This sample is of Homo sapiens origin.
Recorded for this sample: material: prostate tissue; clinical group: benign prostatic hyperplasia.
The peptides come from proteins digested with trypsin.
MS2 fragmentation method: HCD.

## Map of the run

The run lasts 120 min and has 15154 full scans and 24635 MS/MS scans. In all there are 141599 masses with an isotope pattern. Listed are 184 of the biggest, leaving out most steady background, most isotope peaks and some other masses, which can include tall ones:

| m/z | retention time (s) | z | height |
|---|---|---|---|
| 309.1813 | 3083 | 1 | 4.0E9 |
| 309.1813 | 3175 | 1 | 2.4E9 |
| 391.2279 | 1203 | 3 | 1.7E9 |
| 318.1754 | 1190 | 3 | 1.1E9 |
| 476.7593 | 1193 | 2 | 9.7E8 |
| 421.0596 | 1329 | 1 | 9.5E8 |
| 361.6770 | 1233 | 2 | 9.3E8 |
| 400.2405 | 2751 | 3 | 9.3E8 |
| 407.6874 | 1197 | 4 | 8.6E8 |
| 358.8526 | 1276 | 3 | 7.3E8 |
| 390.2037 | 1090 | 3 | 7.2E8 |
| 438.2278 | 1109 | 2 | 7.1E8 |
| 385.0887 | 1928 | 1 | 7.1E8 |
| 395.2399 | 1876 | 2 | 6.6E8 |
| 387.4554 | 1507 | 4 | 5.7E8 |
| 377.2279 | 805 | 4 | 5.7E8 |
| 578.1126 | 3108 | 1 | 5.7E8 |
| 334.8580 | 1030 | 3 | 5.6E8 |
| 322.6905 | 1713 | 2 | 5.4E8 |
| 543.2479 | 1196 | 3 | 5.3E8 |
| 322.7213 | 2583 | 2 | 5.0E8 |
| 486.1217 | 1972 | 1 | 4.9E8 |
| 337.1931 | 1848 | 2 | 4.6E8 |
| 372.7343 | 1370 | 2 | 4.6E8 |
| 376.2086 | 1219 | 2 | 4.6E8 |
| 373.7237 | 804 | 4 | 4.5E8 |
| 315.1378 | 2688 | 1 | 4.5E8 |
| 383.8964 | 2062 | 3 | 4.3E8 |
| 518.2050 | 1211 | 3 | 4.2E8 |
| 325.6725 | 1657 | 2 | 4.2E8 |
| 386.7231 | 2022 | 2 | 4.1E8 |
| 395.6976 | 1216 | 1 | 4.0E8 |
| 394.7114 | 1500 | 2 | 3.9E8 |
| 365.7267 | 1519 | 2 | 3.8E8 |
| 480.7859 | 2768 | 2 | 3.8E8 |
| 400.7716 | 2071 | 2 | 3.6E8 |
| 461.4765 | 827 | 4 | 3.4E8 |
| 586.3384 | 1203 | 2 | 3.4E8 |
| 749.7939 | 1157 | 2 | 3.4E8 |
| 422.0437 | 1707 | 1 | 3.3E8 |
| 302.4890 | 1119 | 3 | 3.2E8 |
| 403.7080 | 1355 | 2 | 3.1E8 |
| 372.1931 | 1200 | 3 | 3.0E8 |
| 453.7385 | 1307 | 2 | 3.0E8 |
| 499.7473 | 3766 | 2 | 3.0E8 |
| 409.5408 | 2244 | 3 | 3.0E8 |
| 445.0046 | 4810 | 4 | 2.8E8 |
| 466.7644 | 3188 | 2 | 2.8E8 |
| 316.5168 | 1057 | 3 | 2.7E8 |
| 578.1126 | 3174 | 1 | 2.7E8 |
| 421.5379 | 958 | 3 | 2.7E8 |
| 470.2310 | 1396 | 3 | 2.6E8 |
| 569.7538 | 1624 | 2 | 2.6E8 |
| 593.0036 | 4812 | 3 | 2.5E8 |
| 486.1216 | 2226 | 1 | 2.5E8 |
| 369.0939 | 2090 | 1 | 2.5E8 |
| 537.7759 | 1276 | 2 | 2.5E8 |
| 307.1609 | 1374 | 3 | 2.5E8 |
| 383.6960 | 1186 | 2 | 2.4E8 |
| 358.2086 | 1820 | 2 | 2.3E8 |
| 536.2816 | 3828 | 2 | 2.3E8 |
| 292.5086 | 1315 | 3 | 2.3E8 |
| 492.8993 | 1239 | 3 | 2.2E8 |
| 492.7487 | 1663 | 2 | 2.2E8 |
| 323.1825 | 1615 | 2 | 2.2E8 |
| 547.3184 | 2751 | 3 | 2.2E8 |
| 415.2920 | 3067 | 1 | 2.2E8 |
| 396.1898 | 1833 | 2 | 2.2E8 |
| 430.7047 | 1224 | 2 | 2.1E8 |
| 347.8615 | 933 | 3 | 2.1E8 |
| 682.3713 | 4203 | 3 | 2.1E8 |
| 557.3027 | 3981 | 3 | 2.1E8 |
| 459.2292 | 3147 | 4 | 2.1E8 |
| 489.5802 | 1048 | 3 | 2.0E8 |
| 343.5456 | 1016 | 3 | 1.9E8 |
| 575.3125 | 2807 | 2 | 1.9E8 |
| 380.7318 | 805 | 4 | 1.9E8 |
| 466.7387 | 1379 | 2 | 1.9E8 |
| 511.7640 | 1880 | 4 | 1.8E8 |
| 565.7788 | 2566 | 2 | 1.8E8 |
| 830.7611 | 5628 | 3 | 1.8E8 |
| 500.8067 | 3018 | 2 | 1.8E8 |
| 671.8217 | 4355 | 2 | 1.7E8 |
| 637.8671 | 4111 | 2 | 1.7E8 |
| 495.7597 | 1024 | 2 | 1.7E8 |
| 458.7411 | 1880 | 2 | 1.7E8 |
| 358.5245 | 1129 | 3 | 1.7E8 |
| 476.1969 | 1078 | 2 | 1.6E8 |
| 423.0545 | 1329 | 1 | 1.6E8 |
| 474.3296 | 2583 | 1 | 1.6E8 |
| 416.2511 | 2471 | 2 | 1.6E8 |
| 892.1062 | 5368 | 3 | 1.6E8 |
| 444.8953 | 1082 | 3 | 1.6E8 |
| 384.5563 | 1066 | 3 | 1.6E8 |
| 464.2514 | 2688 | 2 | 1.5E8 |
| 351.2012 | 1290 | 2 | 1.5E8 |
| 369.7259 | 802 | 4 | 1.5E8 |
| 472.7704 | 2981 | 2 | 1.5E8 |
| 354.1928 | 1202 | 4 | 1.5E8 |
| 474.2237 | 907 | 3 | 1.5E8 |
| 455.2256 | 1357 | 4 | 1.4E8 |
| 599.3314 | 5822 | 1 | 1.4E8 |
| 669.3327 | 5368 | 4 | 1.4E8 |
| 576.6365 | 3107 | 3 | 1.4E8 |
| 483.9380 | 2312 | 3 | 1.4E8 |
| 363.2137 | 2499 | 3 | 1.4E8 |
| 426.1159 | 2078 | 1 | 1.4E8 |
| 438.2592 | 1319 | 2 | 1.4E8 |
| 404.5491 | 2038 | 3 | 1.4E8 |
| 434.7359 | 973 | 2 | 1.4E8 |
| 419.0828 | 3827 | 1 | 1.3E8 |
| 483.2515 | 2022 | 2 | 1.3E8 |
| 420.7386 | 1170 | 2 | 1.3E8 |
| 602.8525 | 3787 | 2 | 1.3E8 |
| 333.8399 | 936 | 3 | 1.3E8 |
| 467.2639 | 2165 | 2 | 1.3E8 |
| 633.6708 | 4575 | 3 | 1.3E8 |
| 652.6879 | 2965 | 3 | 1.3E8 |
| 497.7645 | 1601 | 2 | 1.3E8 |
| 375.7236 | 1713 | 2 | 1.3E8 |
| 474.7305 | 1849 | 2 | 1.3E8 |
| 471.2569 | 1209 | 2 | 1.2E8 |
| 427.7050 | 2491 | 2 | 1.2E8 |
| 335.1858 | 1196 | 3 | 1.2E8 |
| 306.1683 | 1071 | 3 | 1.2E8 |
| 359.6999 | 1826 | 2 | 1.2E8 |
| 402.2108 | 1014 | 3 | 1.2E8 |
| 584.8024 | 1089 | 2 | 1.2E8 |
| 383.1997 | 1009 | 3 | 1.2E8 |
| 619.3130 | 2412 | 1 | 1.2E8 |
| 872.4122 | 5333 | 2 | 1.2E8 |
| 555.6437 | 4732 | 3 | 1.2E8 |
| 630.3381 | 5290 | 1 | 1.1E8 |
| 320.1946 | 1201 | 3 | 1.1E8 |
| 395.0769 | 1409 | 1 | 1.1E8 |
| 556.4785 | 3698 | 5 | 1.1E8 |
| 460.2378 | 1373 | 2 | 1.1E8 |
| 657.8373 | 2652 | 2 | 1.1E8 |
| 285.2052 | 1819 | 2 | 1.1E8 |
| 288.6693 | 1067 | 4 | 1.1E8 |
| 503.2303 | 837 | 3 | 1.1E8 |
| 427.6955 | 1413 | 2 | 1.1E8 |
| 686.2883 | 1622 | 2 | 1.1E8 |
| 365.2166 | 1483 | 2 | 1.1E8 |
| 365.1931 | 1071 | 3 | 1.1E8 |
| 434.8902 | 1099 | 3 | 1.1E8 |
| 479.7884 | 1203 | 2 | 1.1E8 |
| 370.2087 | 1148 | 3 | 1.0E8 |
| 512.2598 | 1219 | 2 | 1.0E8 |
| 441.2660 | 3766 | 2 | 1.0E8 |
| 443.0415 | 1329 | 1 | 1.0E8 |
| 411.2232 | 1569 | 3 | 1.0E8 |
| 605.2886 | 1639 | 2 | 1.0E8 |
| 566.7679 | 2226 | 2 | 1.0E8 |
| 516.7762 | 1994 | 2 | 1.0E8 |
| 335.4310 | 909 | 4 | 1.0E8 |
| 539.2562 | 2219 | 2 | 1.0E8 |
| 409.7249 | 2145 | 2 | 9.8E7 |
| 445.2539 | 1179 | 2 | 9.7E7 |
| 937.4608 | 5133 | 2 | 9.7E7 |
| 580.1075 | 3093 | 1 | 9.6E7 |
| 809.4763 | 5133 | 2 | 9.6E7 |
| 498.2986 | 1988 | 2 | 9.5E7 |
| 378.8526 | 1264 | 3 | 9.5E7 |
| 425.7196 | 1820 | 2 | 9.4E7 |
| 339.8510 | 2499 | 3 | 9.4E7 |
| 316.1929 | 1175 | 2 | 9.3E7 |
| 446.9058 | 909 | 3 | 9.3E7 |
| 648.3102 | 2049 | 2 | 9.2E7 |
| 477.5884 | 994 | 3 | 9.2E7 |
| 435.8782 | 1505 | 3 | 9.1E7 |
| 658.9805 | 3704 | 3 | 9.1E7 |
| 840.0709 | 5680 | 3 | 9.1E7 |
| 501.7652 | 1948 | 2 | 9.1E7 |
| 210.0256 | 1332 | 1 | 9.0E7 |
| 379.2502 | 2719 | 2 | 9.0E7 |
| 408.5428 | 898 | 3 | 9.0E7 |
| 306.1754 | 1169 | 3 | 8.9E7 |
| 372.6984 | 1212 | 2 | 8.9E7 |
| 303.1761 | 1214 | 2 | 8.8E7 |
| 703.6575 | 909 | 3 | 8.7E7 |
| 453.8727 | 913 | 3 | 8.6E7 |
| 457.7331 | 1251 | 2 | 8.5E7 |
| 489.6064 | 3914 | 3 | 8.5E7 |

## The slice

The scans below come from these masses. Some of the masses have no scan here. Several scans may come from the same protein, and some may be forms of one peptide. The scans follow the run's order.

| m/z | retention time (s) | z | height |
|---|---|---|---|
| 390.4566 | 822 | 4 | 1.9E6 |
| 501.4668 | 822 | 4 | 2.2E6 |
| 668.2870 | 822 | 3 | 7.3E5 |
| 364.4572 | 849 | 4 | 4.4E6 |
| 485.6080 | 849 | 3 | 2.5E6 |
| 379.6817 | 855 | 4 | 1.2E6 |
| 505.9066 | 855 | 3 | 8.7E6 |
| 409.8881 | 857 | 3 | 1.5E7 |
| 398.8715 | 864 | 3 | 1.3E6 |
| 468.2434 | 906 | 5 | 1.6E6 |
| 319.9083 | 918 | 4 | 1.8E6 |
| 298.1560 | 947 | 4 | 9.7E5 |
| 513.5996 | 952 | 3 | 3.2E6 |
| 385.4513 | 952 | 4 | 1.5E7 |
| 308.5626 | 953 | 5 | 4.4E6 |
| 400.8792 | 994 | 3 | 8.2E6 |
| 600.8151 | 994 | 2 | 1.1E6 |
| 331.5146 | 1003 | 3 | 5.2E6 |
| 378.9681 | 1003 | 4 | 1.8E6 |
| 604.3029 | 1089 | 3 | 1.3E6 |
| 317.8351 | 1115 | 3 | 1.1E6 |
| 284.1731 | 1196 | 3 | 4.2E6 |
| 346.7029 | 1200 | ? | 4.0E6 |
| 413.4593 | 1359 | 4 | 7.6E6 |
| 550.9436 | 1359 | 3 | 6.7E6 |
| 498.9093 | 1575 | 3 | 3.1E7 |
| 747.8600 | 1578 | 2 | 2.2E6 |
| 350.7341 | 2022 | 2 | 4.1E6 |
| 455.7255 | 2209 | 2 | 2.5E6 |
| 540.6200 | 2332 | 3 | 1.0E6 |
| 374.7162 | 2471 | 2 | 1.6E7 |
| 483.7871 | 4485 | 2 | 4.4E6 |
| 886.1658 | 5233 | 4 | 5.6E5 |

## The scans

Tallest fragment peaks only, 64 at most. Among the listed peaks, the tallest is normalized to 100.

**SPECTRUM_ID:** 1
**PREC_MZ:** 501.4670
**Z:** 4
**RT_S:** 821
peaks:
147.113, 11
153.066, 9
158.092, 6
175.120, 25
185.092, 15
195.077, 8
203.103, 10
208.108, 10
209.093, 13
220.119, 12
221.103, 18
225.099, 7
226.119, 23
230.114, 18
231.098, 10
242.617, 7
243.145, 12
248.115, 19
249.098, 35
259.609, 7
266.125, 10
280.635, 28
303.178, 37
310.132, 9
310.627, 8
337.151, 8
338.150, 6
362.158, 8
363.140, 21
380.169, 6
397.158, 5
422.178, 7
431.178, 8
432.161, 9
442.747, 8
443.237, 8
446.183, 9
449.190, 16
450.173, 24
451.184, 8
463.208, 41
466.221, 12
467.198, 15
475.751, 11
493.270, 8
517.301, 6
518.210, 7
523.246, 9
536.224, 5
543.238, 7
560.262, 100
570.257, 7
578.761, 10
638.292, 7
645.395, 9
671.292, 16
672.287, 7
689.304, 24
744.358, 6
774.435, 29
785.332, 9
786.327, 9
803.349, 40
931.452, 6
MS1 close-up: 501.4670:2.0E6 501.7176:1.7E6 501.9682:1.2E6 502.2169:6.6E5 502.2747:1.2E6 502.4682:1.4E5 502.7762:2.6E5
Proposed sequence: QHNSC(cam)TTENKNEPC(cam)GAR
Reliability: 0.99
Peak assignments:
m/z 158.092: y1-NH3
m/z 175.120: y1
m/z 185.092: internal TT-H2O
m/z 203.103: internal TT
m/z 225.099: b4-H2O^2
m/z 231.098: internal TE
m/z 243.145: internal NK
m/z 248.115: b2-H2O
m/z 249.098: b2-NH3
m/z 266.125: b2
m/z 280.635: y5^2
m/z 303.178: y3
m/z 362.158: b3-H2O
m/z 363.140: b3-NH3
m/z 380.169: b3
m/z 446.183: y4-NH3
m/z 449.190: b4-H2O
m/z 450.173: b4-NH3
m/z 463.208: y4
m/z 466.221: y8^2
m/z 467.198: b4
m/z 523.246: y9^2
m/z 543.238: y5-NH3
m/z 560.262: y5
m/z 578.761: y10-H2O^2
m/z 638.292: y11^2
m/z 671.292: y6-H2O
m/z 689.304: y6
m/z 785.332: y7-H2O
m/z 786.327: y7-NH3
m/z 803.349: y7
m/z 931.452: y8

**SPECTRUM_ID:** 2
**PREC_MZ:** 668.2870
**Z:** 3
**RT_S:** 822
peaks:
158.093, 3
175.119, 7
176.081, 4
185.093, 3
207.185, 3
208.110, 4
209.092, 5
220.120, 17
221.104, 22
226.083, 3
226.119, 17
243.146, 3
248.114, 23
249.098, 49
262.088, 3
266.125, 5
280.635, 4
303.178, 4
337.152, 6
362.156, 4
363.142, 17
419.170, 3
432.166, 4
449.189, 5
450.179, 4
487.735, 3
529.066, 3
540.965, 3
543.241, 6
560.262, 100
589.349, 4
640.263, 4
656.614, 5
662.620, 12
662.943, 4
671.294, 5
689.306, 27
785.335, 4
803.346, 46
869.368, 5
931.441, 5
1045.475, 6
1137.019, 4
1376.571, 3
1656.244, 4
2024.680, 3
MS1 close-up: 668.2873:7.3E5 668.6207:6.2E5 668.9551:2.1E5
The same neutral mass as scan 1, at another charge and at about the same time. Recurring here: scan 1's b2, y1, y3, y5, y5^2, y6, y7 and y8.
Proposed sequence: QHNSC(cam)TTENKNEPC(cam)GAR
Reliability: 0.99
Peak assignments:
m/z 158.093: y1-NH3
m/z 175.119: y1
m/z 243.146: internal NK
m/z 248.114: b2-H2O
m/z 249.098: b2-NH3
m/z 266.125: b2
m/z 280.635: y5^2
m/z 303.178: y3
m/z 362.156: b3-H2O
m/z 363.142: b3-NH3
m/z 449.189: b4-H2O
m/z 560.262: y5
m/z 671.294: y6-H2O
m/z 689.306: y6
m/z 785.335: y7-H2O
m/z 803.346: y7
m/z 869.368: y15^2
m/z 931.441: y8
m/z 1045.475: y9

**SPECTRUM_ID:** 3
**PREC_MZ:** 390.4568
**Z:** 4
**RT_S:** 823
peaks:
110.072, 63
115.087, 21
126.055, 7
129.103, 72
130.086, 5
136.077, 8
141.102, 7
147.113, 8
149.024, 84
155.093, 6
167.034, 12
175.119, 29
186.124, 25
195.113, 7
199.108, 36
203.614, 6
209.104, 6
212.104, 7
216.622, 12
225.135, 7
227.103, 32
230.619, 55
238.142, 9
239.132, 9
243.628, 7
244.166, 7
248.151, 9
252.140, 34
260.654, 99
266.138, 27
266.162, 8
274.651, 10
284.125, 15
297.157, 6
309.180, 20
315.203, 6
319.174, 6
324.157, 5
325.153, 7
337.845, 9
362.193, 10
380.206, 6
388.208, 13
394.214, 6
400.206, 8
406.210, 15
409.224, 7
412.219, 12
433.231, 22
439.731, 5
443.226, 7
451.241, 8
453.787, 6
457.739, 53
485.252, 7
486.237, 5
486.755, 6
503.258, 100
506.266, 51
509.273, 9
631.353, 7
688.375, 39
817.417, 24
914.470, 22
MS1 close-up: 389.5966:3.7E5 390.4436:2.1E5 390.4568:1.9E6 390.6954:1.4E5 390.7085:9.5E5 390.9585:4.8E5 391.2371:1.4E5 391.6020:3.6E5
Proposed sequence: HKNPAPPEGKPSSGR
Reliability: 0.99
Peak assignments:
m/z 110.072: H immonium
m/z 175.119: y1
m/z 186.124: internal GK
m/z 195.113: internal PP
m/z 199.108: internal PE-CO
m/z 212.104: internal NP
m/z 227.103: internal PE
m/z 230.619: b4-NH3^2
m/z 239.132: b4^2
m/z 248.151: b2-H2O
m/z 266.138: b5-NH3^2
m/z 266.162: b2
m/z 274.651: b5^2
m/z 284.125: internal PEG
m/z 319.174: y3
m/z 324.157: internal PPE
m/z 337.845: y10^3
m/z 362.193: b3-H2O
m/z 380.206: b3
m/z 400.206: y8-H2O^2
m/z 412.219: internal PEGK
m/z 443.226: b13^3
m/z 457.739: y9^2
m/z 485.252: y5-H2O
m/z 503.258: y5
m/z 506.266: y10^2
m/z 509.273: internal PPEGK
m/z 631.353: y6
m/z 688.375: y7
m/z 817.417: y8
m/z 914.470: y9

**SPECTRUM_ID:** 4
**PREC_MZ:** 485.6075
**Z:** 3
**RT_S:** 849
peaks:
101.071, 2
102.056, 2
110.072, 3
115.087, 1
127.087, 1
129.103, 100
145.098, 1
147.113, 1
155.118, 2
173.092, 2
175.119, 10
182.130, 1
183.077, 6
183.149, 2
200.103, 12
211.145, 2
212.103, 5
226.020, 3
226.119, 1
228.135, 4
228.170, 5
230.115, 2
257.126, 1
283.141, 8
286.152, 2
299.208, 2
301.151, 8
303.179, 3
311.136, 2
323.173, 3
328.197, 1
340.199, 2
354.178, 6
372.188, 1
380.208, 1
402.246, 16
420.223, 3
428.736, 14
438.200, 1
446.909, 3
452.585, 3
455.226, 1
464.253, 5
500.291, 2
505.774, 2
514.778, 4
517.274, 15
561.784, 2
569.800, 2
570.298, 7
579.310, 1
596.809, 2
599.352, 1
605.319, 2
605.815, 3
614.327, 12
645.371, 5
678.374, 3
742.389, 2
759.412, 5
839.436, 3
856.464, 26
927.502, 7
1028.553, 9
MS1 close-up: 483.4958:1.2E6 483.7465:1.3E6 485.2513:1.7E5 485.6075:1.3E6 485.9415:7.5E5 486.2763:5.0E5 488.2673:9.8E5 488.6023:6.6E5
Proposed sequence: VKAQTAPNKDVQR
Reliability: 0.99
Peak assignments:
m/z 101.071: Q immonium
m/z 145.098: internal TA-CO
m/z 173.092: internal TA
m/z 175.119: y1
m/z 200.103: internal AQ
m/z 211.145: b2-NH3
m/z 212.103: internal PN
m/z 228.135: internal VQ
m/z 228.170: b2
m/z 230.115: internal QT
m/z 283.141: internal APN
m/z 286.152: y2-NH3
m/z 299.208: b3
m/z 301.151: internal AQT
m/z 303.179: y2
m/z 328.197: internal KAQ
m/z 340.199: internal PNK
m/z 372.188: internal AQTA
m/z 380.208: y6^2
m/z 402.246: y3
m/z 420.223: y7-NH3^2
m/z 428.736: y7^2
m/z 452.585: y12^3
m/z 455.226: internal PNKD
m/z 464.253: y8^2
m/z 505.774: y9-H2O^2
m/z 514.778: y9^2
m/z 517.274: y4
m/z 569.800: y10-H2O^2
m/z 570.298: y10-NH3^2
m/z 599.352: b6
m/z 605.319: y11-H2O^2
m/z 605.815: y11-NH3^2
m/z 614.327: y11^2
m/z 645.371: y5
m/z 678.374: y12^2
m/z 742.389: y6-NH3
m/z 759.412: y6
m/z 839.436: y7-NH3
m/z 856.464: y7
m/z 927.502: y8
m/z 1028.553: y9

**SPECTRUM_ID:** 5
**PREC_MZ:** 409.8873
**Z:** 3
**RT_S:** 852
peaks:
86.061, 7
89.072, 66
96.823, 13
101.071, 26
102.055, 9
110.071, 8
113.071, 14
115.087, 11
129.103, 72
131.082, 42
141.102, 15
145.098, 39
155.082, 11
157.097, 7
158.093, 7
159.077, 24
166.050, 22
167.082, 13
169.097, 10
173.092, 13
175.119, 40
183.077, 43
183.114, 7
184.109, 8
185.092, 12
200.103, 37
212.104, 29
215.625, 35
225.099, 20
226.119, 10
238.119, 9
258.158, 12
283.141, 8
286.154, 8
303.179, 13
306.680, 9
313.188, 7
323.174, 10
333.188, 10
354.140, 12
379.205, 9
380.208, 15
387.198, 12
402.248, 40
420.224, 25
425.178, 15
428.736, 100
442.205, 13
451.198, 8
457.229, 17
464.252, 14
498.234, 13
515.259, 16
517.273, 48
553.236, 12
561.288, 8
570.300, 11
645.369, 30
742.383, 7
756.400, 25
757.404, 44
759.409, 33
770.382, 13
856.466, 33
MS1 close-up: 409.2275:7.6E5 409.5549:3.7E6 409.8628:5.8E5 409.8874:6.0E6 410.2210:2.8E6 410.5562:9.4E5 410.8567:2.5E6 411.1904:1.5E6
Compared with scan 4, the neutral mass is about 227.16 Da lighter. The peaks in common include scan 4's y3, y4, y5, y6, y6^2, y7, y7^2 and y8^2.
Proposed sequence: AQTAPNKDVQR
Reliability: 0.99
Peak assignments:
m/z 101.071: Q immonium
m/z 158.093: y1-NH3
m/z 175.119: y1
m/z 183.077: b2-NH3
m/z 200.103: b2
m/z 283.141: b3-H2O
m/z 286.154: y2-NH3
m/z 303.179: y2
m/z 380.208: y6^2
m/z 402.248: y3
m/z 420.224: y7-NH3^2
m/z 428.736: y7^2
m/z 464.252: y8^2
m/z 517.273: y4
m/z 570.300: y10-NH3^2
m/z 645.369: y5
m/z 742.383: y6-NH3
m/z 759.409: y6
m/z 856.466: y7

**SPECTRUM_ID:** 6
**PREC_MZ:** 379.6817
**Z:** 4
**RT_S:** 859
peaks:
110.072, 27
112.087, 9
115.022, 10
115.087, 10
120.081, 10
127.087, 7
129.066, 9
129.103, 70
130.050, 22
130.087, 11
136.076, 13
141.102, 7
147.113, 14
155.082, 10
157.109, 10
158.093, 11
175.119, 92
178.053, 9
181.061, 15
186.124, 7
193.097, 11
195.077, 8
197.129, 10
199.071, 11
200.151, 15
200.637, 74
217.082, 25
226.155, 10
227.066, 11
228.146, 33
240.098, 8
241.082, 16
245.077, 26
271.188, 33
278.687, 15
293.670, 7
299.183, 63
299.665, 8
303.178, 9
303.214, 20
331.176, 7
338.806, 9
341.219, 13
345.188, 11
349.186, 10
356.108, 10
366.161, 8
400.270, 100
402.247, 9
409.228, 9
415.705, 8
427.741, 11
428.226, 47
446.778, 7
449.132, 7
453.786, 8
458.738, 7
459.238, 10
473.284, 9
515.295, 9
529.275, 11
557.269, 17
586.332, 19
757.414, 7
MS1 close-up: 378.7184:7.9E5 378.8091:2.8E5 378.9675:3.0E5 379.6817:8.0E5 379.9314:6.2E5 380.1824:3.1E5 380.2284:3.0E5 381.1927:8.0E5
Proposed sequence: RAAEEEDEADPKR
Reliability: 0.99
Peak assignments:
m/z 112.087: R-NH3 immonium
m/z 157.109: y1-H2O
m/z 158.093: y1-NH3
m/z 175.119: y1
m/z 200.151: a2
m/z 200.637: y3^2
m/z 217.082: internal ED-CO
m/z 226.155: internal PK
m/z 227.066: internal ED-H2O
m/z 228.146: b2
m/z 245.077: internal ED
m/z 271.188: a3
m/z 293.670: y5^2
m/z 299.183: b3
m/z 303.214: y2
m/z 349.186: y6-H2O^2
m/z 400.270: y3
m/z 415.705: y7^2
m/z 428.226: b4
m/z 515.295: y4
m/z 529.275: a5
m/z 557.269: b5
m/z 586.332: y5

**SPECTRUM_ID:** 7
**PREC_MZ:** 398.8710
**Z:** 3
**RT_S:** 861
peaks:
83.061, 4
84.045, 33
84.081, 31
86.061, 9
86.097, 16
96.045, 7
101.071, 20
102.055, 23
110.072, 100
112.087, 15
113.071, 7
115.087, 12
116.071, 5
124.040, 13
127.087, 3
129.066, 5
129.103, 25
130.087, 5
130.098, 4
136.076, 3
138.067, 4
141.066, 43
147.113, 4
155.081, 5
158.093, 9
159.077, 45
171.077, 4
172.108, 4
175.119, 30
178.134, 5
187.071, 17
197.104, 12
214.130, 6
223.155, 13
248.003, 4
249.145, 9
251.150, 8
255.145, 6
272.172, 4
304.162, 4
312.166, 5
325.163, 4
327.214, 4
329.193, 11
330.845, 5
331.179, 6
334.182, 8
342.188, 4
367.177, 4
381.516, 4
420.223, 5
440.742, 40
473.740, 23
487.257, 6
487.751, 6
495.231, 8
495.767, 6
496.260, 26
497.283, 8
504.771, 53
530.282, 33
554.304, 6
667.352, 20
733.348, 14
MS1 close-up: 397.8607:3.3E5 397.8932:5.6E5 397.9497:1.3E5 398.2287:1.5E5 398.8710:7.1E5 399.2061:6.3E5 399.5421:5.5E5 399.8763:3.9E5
Proposed sequence: GEQGRP(ox)GPAGPR
Reliability: 0.90
Peak assignments:
m/z 84.045: E-H2O immonium
m/z 101.071: Q immonium
m/z 102.055: E immonium
m/z 112.087: R-NH3 immonium
m/z 158.093: y1-NH3
m/z 159.077: a2
m/z 175.119: y1
m/z 187.071: b2
m/z 249.145: y5^2
m/z 255.145: y2-NH3
m/z 272.172: y2
m/z 312.166: y3-NH3
m/z 329.193: y3
m/z 334.182: y7^2
m/z 342.188: internal QGR
m/z 440.742: y9^2
m/z 496.260: y10-NH3^2
m/z 497.283: y5
m/z 504.771: y10^2
m/z 554.304: y6
m/z 667.352: y7

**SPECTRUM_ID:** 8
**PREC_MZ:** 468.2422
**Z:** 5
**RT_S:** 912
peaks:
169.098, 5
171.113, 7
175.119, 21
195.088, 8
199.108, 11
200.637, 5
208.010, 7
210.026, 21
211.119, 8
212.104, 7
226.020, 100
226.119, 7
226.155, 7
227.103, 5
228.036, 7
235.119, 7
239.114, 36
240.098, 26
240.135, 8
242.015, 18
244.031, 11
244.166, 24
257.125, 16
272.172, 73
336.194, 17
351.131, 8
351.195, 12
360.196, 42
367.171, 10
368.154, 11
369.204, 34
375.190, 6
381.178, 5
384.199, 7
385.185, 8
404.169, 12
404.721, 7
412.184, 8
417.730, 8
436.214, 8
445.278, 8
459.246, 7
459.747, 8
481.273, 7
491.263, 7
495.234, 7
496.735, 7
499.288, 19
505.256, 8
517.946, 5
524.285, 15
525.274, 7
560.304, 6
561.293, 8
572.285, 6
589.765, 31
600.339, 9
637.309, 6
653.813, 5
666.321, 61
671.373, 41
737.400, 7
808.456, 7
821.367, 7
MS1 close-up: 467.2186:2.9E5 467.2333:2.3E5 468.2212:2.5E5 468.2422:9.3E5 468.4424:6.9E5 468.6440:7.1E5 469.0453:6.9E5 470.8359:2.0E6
Proposed sequence: QQQQQQQGHKAPAAHPEGQLK
Reliability: 0.90
Peak assignments:
m/z 239.114: b2-H2O
m/z 240.098: b2-NH3
m/z 240.135: internal APA
m/z 257.125: b2
m/z 336.194: y6^2
m/z 367.171: b3-H2O
m/z 368.154: b3-NH3
m/z 385.185: b3
m/z 404.721: y7^2
m/z 412.184: internal PEGQ
m/z 445.278: y4
m/z 495.234: b4-H2O
m/z 524.285: y10^2
m/z 637.309: b11-NH3^2
m/z 671.373: y6

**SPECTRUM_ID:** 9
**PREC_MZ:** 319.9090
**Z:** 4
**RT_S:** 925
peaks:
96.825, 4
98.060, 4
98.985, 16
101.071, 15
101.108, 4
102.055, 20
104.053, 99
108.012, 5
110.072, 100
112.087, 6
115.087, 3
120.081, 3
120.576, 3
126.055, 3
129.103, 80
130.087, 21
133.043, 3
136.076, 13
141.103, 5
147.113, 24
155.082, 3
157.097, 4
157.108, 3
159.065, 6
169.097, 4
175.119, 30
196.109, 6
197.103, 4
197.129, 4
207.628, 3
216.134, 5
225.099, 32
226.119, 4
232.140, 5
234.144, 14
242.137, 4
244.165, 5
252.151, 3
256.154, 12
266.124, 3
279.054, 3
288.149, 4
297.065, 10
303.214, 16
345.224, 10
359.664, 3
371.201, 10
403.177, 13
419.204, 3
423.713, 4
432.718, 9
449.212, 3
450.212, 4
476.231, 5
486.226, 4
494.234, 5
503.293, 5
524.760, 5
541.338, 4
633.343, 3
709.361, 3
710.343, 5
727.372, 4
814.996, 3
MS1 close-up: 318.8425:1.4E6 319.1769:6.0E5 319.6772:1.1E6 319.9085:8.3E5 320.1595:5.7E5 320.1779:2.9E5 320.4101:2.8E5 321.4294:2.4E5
Proposed sequence: MPPSHQLDHSK
Reliability: 0.99
Peak assignments:
m/z 101.071: Q immonium
m/z 101.108: K immonium
m/z 104.053: M immonium
m/z 110.072: H immonium
m/z 129.103: y1-H2O
m/z 130.087: y1-NH3
m/z 147.113: y1
m/z 197.103: internal SH-CO
m/z 216.134: y2-H2O
m/z 225.099: internal SH
m/z 234.144: y2
m/z 266.124: internal HQ
m/z 371.201: y3
m/z 419.204: internal PPSH
m/z 423.713: y7-H2O^2
m/z 432.718: y7^2
m/z 476.231: y8^2
m/z 486.226: y4
m/z 494.234: internal HQLD
m/z 524.760: y9^2
m/z 709.361: y6-H2O
m/z 710.343: y6-NH3
m/z 727.372: y6

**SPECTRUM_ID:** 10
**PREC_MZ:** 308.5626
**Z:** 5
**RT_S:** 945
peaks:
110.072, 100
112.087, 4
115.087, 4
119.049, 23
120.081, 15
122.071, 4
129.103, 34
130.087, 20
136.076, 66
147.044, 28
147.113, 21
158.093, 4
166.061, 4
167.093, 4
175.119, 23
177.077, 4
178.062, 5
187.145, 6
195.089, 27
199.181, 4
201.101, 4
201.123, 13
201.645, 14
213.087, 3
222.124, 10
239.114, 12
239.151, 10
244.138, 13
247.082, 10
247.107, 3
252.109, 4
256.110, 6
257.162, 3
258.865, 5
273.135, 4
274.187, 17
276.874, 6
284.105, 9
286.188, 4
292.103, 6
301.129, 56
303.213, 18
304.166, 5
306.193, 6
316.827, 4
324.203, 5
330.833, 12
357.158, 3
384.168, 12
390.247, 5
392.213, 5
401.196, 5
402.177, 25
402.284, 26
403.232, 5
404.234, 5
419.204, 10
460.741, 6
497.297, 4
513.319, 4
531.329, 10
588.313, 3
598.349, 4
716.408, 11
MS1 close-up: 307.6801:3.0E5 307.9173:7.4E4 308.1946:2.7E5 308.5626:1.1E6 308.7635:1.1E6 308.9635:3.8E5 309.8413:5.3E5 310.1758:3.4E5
Proposed sequence: YHTINGHNAEVRK
Reliability: 0.99
Peak assignments:
m/z 110.072: H immonium
m/z 112.087: R-NH3 immonium
m/z 129.103: y1-H2O
m/z 130.087: y1-NH3
m/z 136.076: Y immonium
m/z 147.113: y1
m/z 167.093: internal GH-CO
m/z 195.089: internal GH
m/z 201.645: y3^2
m/z 239.114: internal HT
m/z 252.109: internal HN
m/z 257.162: y4-H2O^2
m/z 273.135: a2
m/z 286.188: y2-NH3
m/z 301.129: b2
m/z 303.213: y2
m/z 304.166: y8^3
m/z 384.168: b3-H2O
m/z 402.177: b3
m/z 402.284: y3
m/z 513.319: y4-H2O
m/z 531.329: y4
m/z 716.408: y6

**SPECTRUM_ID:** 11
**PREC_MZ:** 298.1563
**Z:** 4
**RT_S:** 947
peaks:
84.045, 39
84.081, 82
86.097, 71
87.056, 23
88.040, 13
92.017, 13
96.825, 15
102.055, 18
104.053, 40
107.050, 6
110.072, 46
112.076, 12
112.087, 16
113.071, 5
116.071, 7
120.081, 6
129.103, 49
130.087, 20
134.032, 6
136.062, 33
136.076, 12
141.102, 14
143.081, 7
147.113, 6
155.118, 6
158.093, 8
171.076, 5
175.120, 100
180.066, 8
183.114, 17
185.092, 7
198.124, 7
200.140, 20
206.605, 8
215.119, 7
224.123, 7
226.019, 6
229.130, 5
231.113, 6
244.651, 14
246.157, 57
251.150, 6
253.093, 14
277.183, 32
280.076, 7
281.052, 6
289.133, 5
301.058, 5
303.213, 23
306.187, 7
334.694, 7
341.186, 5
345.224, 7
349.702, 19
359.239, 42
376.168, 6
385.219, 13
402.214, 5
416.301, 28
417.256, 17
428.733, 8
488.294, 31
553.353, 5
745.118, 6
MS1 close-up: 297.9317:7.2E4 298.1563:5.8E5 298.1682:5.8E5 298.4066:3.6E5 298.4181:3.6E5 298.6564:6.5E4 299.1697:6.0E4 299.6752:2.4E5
Proposed sequence: MTTSTDHLKR
Reliability: 0.99
Peak assignments:
m/z 84.081: K-NH3 immonium
m/z 86.097: L/I immonium
m/z 88.040: D immonium
m/z 104.053: M immonium
m/z 110.072: H immonium
m/z 112.087: R-NH3 immonium
m/z 158.093: y1-NH3
m/z 175.120: y1
m/z 200.140: y3-NH3^2
m/z 277.183: y4^2
m/z 303.213: y2
m/z 334.694: y5^2
m/z 385.219: y6^2
m/z 416.301: y3
m/z 428.733: y7^2
m/z 553.353: y4

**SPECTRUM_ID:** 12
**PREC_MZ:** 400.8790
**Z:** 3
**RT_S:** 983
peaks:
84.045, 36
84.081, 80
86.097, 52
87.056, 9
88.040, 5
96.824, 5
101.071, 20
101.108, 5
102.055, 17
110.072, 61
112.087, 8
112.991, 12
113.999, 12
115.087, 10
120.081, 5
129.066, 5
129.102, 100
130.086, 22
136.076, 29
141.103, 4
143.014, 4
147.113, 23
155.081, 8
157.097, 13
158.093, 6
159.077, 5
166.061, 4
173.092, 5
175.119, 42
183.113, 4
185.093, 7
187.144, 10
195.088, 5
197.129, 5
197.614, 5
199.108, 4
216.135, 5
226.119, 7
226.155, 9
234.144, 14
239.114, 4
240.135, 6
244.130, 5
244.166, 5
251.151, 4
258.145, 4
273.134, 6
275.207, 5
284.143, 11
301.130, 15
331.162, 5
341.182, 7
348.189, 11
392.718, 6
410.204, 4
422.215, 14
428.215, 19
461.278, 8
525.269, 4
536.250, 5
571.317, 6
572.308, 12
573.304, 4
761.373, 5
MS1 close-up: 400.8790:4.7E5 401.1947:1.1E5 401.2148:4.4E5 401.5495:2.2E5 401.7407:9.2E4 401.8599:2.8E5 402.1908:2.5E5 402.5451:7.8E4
Proposed sequence: SPKDPSQLNSK
Reliability: 0.99
Peak assignments:
m/z 84.045: Q-NH3 immonium
m/z 84.081: K-NH3 immonium
m/z 86.097: L/I immonium
m/z 87.056: N immonium
m/z 88.040: D immonium
m/z 101.071: Q immonium
m/z 101.108: K immonium
m/z 129.102: y1-H2O
m/z 130.086: y1-NH3
m/z 147.113: y1
m/z 157.097: b3^2
m/z 185.093: b2
m/z 216.135: y2-H2O
m/z 234.144: y2
m/z 331.162: y3-NH3
m/z 341.182: internal PKD
m/z 348.189: y3
m/z 410.204: b4-H2O
m/z 428.215: b4
m/z 461.278: y4
m/z 525.269: b5
m/z 571.317: y5-H2O
m/z 572.308: y5-NH3

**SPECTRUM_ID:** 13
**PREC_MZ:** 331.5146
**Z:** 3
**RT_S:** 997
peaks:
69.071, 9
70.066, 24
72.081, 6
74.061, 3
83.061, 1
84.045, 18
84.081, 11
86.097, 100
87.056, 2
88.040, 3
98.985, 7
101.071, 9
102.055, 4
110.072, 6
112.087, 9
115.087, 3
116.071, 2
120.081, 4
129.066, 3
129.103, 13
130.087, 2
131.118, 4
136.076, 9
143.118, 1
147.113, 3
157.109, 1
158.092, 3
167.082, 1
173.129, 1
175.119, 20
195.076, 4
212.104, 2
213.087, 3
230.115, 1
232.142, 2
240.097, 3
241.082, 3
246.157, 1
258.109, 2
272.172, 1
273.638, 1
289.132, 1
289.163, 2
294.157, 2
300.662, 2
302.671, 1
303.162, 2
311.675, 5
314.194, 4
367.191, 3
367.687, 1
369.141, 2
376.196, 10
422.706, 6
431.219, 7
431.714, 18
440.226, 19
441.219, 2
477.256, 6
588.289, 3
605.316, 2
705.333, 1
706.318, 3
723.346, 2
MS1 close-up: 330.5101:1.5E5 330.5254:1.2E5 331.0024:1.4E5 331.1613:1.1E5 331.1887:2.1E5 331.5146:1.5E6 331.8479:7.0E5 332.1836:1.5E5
Proposed sequence: IQEQYRR
Reliability: 0.95
Peak assignments:
m/z 84.045: E-H2O immonium
m/z 86.097: L/I immonium
m/z 101.071: Q immonium
m/z 102.055: E immonium
m/z 112.087: R-NH3 immonium
m/z 136.076: Y immonium
m/z 157.109: y1-H2O
m/z 158.092: y1-NH3
m/z 175.119: y1
m/z 230.115: internal QE-CO
m/z 240.097: internal QE-H2O
m/z 258.109: internal QE
m/z 303.162: y4-NH3^2
m/z 311.675: y4^2
m/z 314.194: y2-NH3
m/z 367.191: y5-H2O^2
m/z 367.687: y5-NH3^2
m/z 376.196: y5^2
m/z 431.219: y6-H2O^2
m/z 431.714: y6-NH3^2
m/z 440.226: y6^2
m/z 477.256: y3-NH3
m/z 605.316: y4-NH3

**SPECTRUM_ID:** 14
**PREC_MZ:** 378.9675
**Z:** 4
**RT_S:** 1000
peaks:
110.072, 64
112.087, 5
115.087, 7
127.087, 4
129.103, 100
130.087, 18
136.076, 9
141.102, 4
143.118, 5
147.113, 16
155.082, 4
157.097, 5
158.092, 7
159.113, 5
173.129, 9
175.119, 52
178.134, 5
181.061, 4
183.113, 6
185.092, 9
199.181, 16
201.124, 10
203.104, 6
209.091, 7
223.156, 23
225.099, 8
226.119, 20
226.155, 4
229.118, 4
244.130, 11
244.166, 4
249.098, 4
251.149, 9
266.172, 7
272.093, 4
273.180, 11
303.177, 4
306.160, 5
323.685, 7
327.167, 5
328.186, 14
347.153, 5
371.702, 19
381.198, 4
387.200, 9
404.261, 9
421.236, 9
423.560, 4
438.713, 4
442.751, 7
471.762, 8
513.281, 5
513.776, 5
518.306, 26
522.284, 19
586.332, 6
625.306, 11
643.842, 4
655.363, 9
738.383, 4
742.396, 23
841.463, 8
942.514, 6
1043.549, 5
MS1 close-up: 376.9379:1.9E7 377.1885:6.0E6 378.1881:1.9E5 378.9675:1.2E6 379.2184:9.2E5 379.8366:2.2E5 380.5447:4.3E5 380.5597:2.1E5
Proposed sequence: LLDKTTVSHNTKR
Reliability: 0.99
Peak assignments:
m/z 110.072: H immonium
m/z 112.087: R-NH3 immonium
m/z 158.092: y1-NH3
m/z 173.129: internal TV-CO
m/z 175.119: y1
m/z 183.113: internal TV-H2O
m/z 185.092: internal TT-H2O
m/z 199.181: a2
m/z 201.124: internal TV
m/z 203.104: internal TT
m/z 225.099: internal SH
m/z 229.118: internal LD
m/z 244.130: internal DK
m/z 328.186: y5^2
m/z 371.702: y6^2
m/z 404.261: y3
m/z 421.236: y7^2
m/z 471.762: y8^2
m/z 513.281: y9-H2O^2
m/z 513.776: y9-NH3^2
m/z 518.306: y4
m/z 522.284: y9^2
m/z 586.332: y10^2
m/z 643.842: y11^2
m/z 655.363: y5
m/z 742.396: y6
m/z 841.463: y7
m/z 942.514: y8

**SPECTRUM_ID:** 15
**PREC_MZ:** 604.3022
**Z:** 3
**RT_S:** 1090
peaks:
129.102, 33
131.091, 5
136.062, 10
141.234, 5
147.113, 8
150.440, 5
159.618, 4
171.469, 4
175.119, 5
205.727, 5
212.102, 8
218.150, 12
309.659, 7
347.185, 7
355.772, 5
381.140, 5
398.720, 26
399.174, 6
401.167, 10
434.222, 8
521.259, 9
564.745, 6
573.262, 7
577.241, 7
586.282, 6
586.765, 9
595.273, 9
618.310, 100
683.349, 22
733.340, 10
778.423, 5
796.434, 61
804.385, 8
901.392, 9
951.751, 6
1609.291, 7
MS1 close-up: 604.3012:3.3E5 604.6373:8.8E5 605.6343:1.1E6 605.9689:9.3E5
Proposed sequence: LGKRPEDPNADPSSEAK
Reliability: 0.99
Peak assignments:
m/z 129.102: y1-H2O
m/z 147.113: y1
m/z 212.102: internal PN
m/z 218.150: y2
m/z 309.659: y6^2
m/z 398.720: b7^2
m/z 401.167: internal PSSE
m/z 434.222: y4
m/z 521.259: y5
m/z 618.310: y6
m/z 733.340: y7
m/z 778.423: b7-H2O
m/z 796.434: b7
m/z 804.385: y8
m/z 901.392: y9-NH3

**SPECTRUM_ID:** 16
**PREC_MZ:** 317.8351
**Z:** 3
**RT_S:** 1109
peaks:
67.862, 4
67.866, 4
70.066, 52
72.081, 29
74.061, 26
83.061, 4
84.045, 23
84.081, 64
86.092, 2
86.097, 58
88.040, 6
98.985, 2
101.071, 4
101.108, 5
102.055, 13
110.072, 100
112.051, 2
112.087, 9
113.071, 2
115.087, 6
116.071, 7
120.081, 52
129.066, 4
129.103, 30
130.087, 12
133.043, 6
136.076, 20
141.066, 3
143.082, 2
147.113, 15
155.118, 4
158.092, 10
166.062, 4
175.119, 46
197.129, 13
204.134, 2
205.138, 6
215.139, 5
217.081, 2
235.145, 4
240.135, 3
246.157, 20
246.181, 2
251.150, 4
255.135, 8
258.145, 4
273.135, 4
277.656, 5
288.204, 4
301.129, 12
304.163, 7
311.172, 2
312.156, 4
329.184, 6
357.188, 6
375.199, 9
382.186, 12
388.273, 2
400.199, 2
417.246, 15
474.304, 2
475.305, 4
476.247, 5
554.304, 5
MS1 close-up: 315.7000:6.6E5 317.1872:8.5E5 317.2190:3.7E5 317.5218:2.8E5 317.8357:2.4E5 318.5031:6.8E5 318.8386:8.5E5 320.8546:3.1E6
Proposed sequence: KEAFTEAR
Reliability: 0.95
Peak assignments:
m/z 74.061: T immonium
m/z 84.045: E-H2O immonium
m/z 84.081: K-NH3 immonium
m/z 101.108: a1
m/z 102.055: E immonium
m/z 112.087: R-NH3 immonium
m/z 120.081: F immonium
m/z 158.092: y1-NH3
m/z 175.119: y1
m/z 240.135: b2-H2O
m/z 246.157: y2
m/z 258.145: b2
m/z 311.172: b3-H2O
m/z 329.184: b3
m/z 357.188: y3-H2O
m/z 375.199: y3
m/z 476.247: b4

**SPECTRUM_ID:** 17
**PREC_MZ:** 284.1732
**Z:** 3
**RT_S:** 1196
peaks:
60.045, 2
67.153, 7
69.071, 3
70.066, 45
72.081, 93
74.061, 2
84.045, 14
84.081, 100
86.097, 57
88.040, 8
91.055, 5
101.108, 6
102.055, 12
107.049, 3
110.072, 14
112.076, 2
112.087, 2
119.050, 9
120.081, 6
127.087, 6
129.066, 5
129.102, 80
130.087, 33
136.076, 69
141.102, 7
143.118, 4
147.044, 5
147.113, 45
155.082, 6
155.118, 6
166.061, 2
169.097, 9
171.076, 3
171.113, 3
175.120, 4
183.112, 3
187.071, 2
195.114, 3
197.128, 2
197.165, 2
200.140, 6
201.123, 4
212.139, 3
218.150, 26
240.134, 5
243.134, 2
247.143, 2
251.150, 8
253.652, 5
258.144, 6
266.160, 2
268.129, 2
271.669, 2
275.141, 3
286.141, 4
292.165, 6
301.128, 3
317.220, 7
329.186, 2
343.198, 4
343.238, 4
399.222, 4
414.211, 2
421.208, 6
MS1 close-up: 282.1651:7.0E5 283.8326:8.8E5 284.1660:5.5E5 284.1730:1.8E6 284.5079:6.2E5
Proposed sequence: YKELVAK
Reliability: 0.85
Peak assignments:
m/z 72.081: V immonium
m/z 74.061: y1^2
m/z 84.045: E-H2O immonium
m/z 84.081: K-NH3 immonium
m/z 86.097: L/I immonium
m/z 101.108: K immonium
m/z 102.055: E immonium
m/z 129.102: y1-H2O
m/z 130.087: y1-NH3
m/z 136.076: Y immonium
m/z 143.118: internal VA-CO
m/z 147.113: y1
m/z 171.113: internal VA
m/z 200.140: y2-H2O
m/z 201.123: y2-NH3
m/z 218.150: y2
m/z 240.134: internal KE-H2O
m/z 243.134: internal EL
m/z 258.144: internal KE
m/z 275.141: b2-NH3
m/z 292.165: b2
m/z 317.220: y3
m/z 421.208: b3

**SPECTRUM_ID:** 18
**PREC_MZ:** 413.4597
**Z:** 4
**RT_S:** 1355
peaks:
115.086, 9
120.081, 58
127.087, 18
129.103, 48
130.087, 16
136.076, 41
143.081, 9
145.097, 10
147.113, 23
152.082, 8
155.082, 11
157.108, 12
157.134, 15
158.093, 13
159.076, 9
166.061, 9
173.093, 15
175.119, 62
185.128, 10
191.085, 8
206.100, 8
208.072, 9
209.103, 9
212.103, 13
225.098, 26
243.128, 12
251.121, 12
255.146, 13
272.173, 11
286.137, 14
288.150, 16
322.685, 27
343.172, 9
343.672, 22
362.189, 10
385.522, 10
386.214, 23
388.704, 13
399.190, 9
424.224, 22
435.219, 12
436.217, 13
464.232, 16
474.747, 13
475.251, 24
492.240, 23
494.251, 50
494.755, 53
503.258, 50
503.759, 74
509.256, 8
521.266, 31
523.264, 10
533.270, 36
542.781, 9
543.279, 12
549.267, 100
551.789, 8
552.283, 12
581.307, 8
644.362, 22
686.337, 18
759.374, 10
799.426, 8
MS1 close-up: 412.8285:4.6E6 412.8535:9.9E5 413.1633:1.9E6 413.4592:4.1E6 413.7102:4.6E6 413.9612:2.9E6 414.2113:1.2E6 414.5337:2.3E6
Proposed sequence: RMFGGPGTASRPSSSR
Reliability: 0.99
Peak assignments:
m/z 120.081: F immonium
m/z 127.087: internal GP-CO
m/z 145.097: internal TA-CO
m/z 155.082: internal GP
m/z 157.108: y1-H2O
m/z 158.093: y1-NH3
m/z 159.076: internal GT
m/z 173.093: internal TA
m/z 175.119: y1
m/z 212.103: internal GGP
m/z 288.150: b2
m/z 388.704: y7^2
m/z 424.224: y8^2
m/z 435.219: b3
m/z 436.217: y4
m/z 474.747: y9^2
m/z 492.240: b4
m/z 494.251: y10-H2O^2
m/z 494.755: y10-H2O^2 13C
m/z 503.258: y10^2
m/z 521.266: a5
m/z 533.270: y5
m/z 542.781: y11-H2O^2
m/z 543.279: y11-H2O^2 13C
m/z 549.267: b5
m/z 551.789: y11^2
m/z 686.337: b14-H2O^2
m/z 759.374: y7-NH3

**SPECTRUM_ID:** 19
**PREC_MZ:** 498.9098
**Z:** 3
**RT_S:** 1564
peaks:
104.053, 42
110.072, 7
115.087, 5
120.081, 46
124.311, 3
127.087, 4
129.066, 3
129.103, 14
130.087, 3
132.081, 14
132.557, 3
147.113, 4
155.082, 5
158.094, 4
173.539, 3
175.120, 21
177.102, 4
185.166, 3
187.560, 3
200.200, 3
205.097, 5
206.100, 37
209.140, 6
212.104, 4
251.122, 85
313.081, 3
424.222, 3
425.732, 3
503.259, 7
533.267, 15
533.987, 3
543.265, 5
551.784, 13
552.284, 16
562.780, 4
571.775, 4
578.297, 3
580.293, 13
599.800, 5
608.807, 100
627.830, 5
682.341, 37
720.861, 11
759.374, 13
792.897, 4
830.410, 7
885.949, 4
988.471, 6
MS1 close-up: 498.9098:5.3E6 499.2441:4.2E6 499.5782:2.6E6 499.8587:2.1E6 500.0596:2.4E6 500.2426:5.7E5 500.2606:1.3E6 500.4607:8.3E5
Against scan 18, the neutral mass is about 156.10 Da lighter. Shared peaks include scan 18's y1, y5, y8^2, y10^2 and y11^2.
Proposed sequence: MFGGPGTASRPSSSR
Reliability: 0.99
Peak assignments:
m/z 104.053: M immonium
m/z 120.081: F immonium
m/z 127.087: internal GP-CO
m/z 155.082: internal GP
m/z 158.094: y1-NH3
m/z 175.120: y1
m/z 177.102: internal FG-CO
m/z 205.097: internal FG
m/z 212.104: internal GGP
m/z 251.122: a2
m/z 424.222: y8^2
m/z 503.259: y10^2
m/z 533.267: y5
m/z 543.265: y11-NH3^2
m/z 551.784: y11^2
m/z 552.284: y11^2 13C
m/z 571.775: y12-NH3^2
m/z 580.293: y12^2
m/z 599.800: y13-H2O^2
m/z 608.807: y13^2
m/z 682.341: y14^2
m/z 759.374: y7-NH3
m/z 830.410: y8-NH3
m/z 988.471: y10-NH3

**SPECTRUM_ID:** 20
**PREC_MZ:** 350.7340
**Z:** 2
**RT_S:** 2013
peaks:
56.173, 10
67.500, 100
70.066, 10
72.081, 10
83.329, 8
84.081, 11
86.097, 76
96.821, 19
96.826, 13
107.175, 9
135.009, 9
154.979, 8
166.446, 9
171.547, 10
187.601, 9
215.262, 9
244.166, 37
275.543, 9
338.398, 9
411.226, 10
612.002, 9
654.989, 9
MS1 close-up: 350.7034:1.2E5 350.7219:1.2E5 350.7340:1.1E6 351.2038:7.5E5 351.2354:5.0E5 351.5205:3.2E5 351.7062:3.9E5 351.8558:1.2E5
Proposed sequence: unknown

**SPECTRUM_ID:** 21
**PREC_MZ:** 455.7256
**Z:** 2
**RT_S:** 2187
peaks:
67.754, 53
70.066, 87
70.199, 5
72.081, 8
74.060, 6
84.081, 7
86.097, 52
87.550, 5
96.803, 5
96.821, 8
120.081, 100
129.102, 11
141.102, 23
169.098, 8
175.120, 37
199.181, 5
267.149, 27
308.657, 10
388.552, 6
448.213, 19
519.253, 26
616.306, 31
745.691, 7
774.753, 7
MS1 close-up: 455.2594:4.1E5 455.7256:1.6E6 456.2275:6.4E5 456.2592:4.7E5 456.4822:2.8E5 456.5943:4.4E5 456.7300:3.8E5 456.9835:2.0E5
Proposed sequence: FFPASADR
Reliability: 0.85
Peak assignments:
m/z 70.066: P immonium
m/z 120.081: F immonium
m/z 141.102: internal PA-CO
m/z 169.098: internal PA
m/z 175.120: y1
m/z 267.149: a2
m/z 308.657: y6^2
m/z 448.213: y4
m/z 519.253: y5
m/z 616.306: y6

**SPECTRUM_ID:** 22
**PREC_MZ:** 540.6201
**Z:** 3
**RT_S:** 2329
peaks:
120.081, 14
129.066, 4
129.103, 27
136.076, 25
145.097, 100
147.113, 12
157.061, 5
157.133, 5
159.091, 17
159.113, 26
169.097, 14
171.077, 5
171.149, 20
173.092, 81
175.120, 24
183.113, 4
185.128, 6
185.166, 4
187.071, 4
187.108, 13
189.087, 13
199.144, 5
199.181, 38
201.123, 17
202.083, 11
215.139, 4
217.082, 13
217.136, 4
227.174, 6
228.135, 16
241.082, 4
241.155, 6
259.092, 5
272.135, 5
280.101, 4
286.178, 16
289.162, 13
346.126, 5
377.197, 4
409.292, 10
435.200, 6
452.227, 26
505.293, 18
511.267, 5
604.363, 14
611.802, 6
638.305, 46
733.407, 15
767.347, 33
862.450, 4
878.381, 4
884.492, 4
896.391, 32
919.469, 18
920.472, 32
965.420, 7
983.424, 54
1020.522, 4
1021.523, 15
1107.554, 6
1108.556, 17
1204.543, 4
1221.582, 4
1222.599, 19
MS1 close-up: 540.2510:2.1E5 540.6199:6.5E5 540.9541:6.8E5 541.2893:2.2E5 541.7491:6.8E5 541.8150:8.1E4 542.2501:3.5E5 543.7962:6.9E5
Proposed sequence: TALINSTGEEVAMRK
Reliability: 0.99
Peak assignments:
m/z 129.103: y1-H2O
m/z 145.097: a2
m/z 147.113: y1
m/z 173.092: b2
m/z 286.178: b3
m/z 505.293: y4
m/z 604.363: y5
m/z 733.407: y6
m/z 862.450: y7
m/z 919.469: y8
m/z 1020.522: y9
m/z 1107.554: y10
m/z 1221.582: y11

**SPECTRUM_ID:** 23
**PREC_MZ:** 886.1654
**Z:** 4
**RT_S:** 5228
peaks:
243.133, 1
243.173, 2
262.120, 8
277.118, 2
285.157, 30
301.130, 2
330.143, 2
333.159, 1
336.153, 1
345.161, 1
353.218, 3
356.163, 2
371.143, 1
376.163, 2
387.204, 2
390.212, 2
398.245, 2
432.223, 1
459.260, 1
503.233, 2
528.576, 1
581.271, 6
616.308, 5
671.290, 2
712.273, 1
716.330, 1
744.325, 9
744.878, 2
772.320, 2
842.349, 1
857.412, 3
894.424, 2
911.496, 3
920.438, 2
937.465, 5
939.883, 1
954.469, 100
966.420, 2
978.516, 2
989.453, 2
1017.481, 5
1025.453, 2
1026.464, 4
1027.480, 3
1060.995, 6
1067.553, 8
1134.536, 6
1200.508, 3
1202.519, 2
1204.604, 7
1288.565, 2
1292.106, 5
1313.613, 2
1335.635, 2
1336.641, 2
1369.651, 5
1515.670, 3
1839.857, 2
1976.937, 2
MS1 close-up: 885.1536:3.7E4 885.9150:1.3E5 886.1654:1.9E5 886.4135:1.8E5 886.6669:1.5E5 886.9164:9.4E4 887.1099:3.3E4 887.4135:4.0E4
Proposed sequence: GQVLFNNWDSIFSGHGGQFN(deam)MHIPIYSFDGR
Reliability: 0.55
Next best: GQVLFNNWDSIFSGHGGQ(deam)FNMHIPIYSFDGR (prob. 0.35)
Peak assignments (first sequence):
m/z 262.120: internal FN
m/z 285.157: b3
m/z 301.130: internal NW
m/z 330.143: y3-NH3
m/z 333.159: internal GQF
m/z 376.163: internal FNN
m/z 398.245: b4
m/z 581.271: y5
m/z 744.325: y6
m/z 857.412: y7
m/z 920.438: y16^2
m/z 937.465: y8-NH3
m/z 954.469: y8
m/z 1017.481: y18^2
m/z 1060.995: y19^2
m/z 1067.553: y9
m/z 1134.536: y20^2
m/z 1204.604: y10
m/z 1292.106: y23^2
m/z 1335.635: y11
m/z 1336.641: y11 13C
m/z 1839.857: y16
m/z 1976.937: y17

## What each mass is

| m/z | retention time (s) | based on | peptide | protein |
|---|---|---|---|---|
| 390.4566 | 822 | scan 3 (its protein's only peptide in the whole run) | HKNPAPPEGKPSSGR | BORCS6 (rests on one peptide) |
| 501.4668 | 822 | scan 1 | QHNSC(cam)TTENKNEPC(cam)GAR | ITGA1 |
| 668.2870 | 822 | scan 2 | QHNSC(cam)TTENKNEPC(cam)GAR | ITGA1 |
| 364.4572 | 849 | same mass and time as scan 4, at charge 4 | VKAQTAPNKDVQR | AARS1 |
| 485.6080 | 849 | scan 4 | VKAQTAPNKDVQR | AARS1 |
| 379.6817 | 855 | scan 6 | RAAEEEDEADPKR | PTMS |
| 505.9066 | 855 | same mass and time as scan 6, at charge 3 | RAAEEEDEADPKR | PTMS |
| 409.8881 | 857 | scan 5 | AQTAPNKDVQR | AARS1 |
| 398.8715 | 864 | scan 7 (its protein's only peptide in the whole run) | GEQGRP(ox)GPAGPR | COL7A1 (rests on one peptide) |
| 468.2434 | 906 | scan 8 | QQQQQQQGHKAPAAHPEGQLK | NUCB1 |
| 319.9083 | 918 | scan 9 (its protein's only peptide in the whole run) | MPPSHQLDHSK | ARHGAP1 (rests on one peptide) |
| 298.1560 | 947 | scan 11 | MTTSTDHLKR | ITGA1 |
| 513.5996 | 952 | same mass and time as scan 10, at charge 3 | YHTINGHNAEVRK | HNRNPA2B1 |
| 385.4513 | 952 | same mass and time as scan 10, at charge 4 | YHTINGHNAEVRK | HNRNPA2B1 |
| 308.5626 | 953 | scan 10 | YHTINGHNAEVRK | HNRNPA2B1 |
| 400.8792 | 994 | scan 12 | SPKDPSQLNSK | THUMPD1 |
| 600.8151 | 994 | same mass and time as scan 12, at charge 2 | SPKDPSQLNSK | THUMPD1 |
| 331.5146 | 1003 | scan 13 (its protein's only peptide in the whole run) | IQEQYRR | FECH (rests on one peptide) |
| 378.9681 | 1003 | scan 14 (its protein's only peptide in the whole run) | LLDKTTVSHNTKR | CYB5R1 (rests on one peptide) |
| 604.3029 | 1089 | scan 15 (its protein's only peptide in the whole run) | LGKRPEDPNADPSSEAK | MLPH (rests on one peptide) |
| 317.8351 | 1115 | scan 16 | KEAFTEAR | ITGA1 |
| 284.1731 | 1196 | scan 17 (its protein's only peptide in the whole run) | YKELVAK | HNMT (rests on one peptide) |
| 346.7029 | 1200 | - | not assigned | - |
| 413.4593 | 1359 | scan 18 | RMFGGPGTASRPSSSR | VIM |
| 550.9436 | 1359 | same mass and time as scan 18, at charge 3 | RMFGGPGTASRPSSSR | VIM |
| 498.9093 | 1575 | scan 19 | MFGGPGTASRPSSSR | VIM |
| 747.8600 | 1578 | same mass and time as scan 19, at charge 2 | MFGGPGTASRPSSSR | VIM |
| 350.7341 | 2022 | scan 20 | not assigned | - |
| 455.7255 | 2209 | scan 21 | FFPASADR | P4HB |
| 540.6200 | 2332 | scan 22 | TALINSTGEEVAMRK | LMNA |
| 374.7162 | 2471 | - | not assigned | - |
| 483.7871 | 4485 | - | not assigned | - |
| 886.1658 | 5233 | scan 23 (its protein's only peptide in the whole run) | GQVLFNNWDSIFSGHGGQFN(deam)MHIPIYSFDGR (site uncertain) | COL15A1 (rests on one peptide) |

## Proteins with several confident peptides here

- Scans 1, 2, 11 and 16: 3 peptides of Integrin alpha-1 (ITGA1, P56199). These scans cover residues 259-266, 554-570 and 1047-1056 of its 1179 residues.
- Scans 4 and 5: 2 peptides of Alanine--tRNA ligase, cytoplasmic (AARS1, P49588). These scans cover residues 781-793 of its 968 residues.
- Scans 18 and 19: 2 peptides of Vimentin (VIM, P08670). These scans cover residues 13-28 of its 466 residues.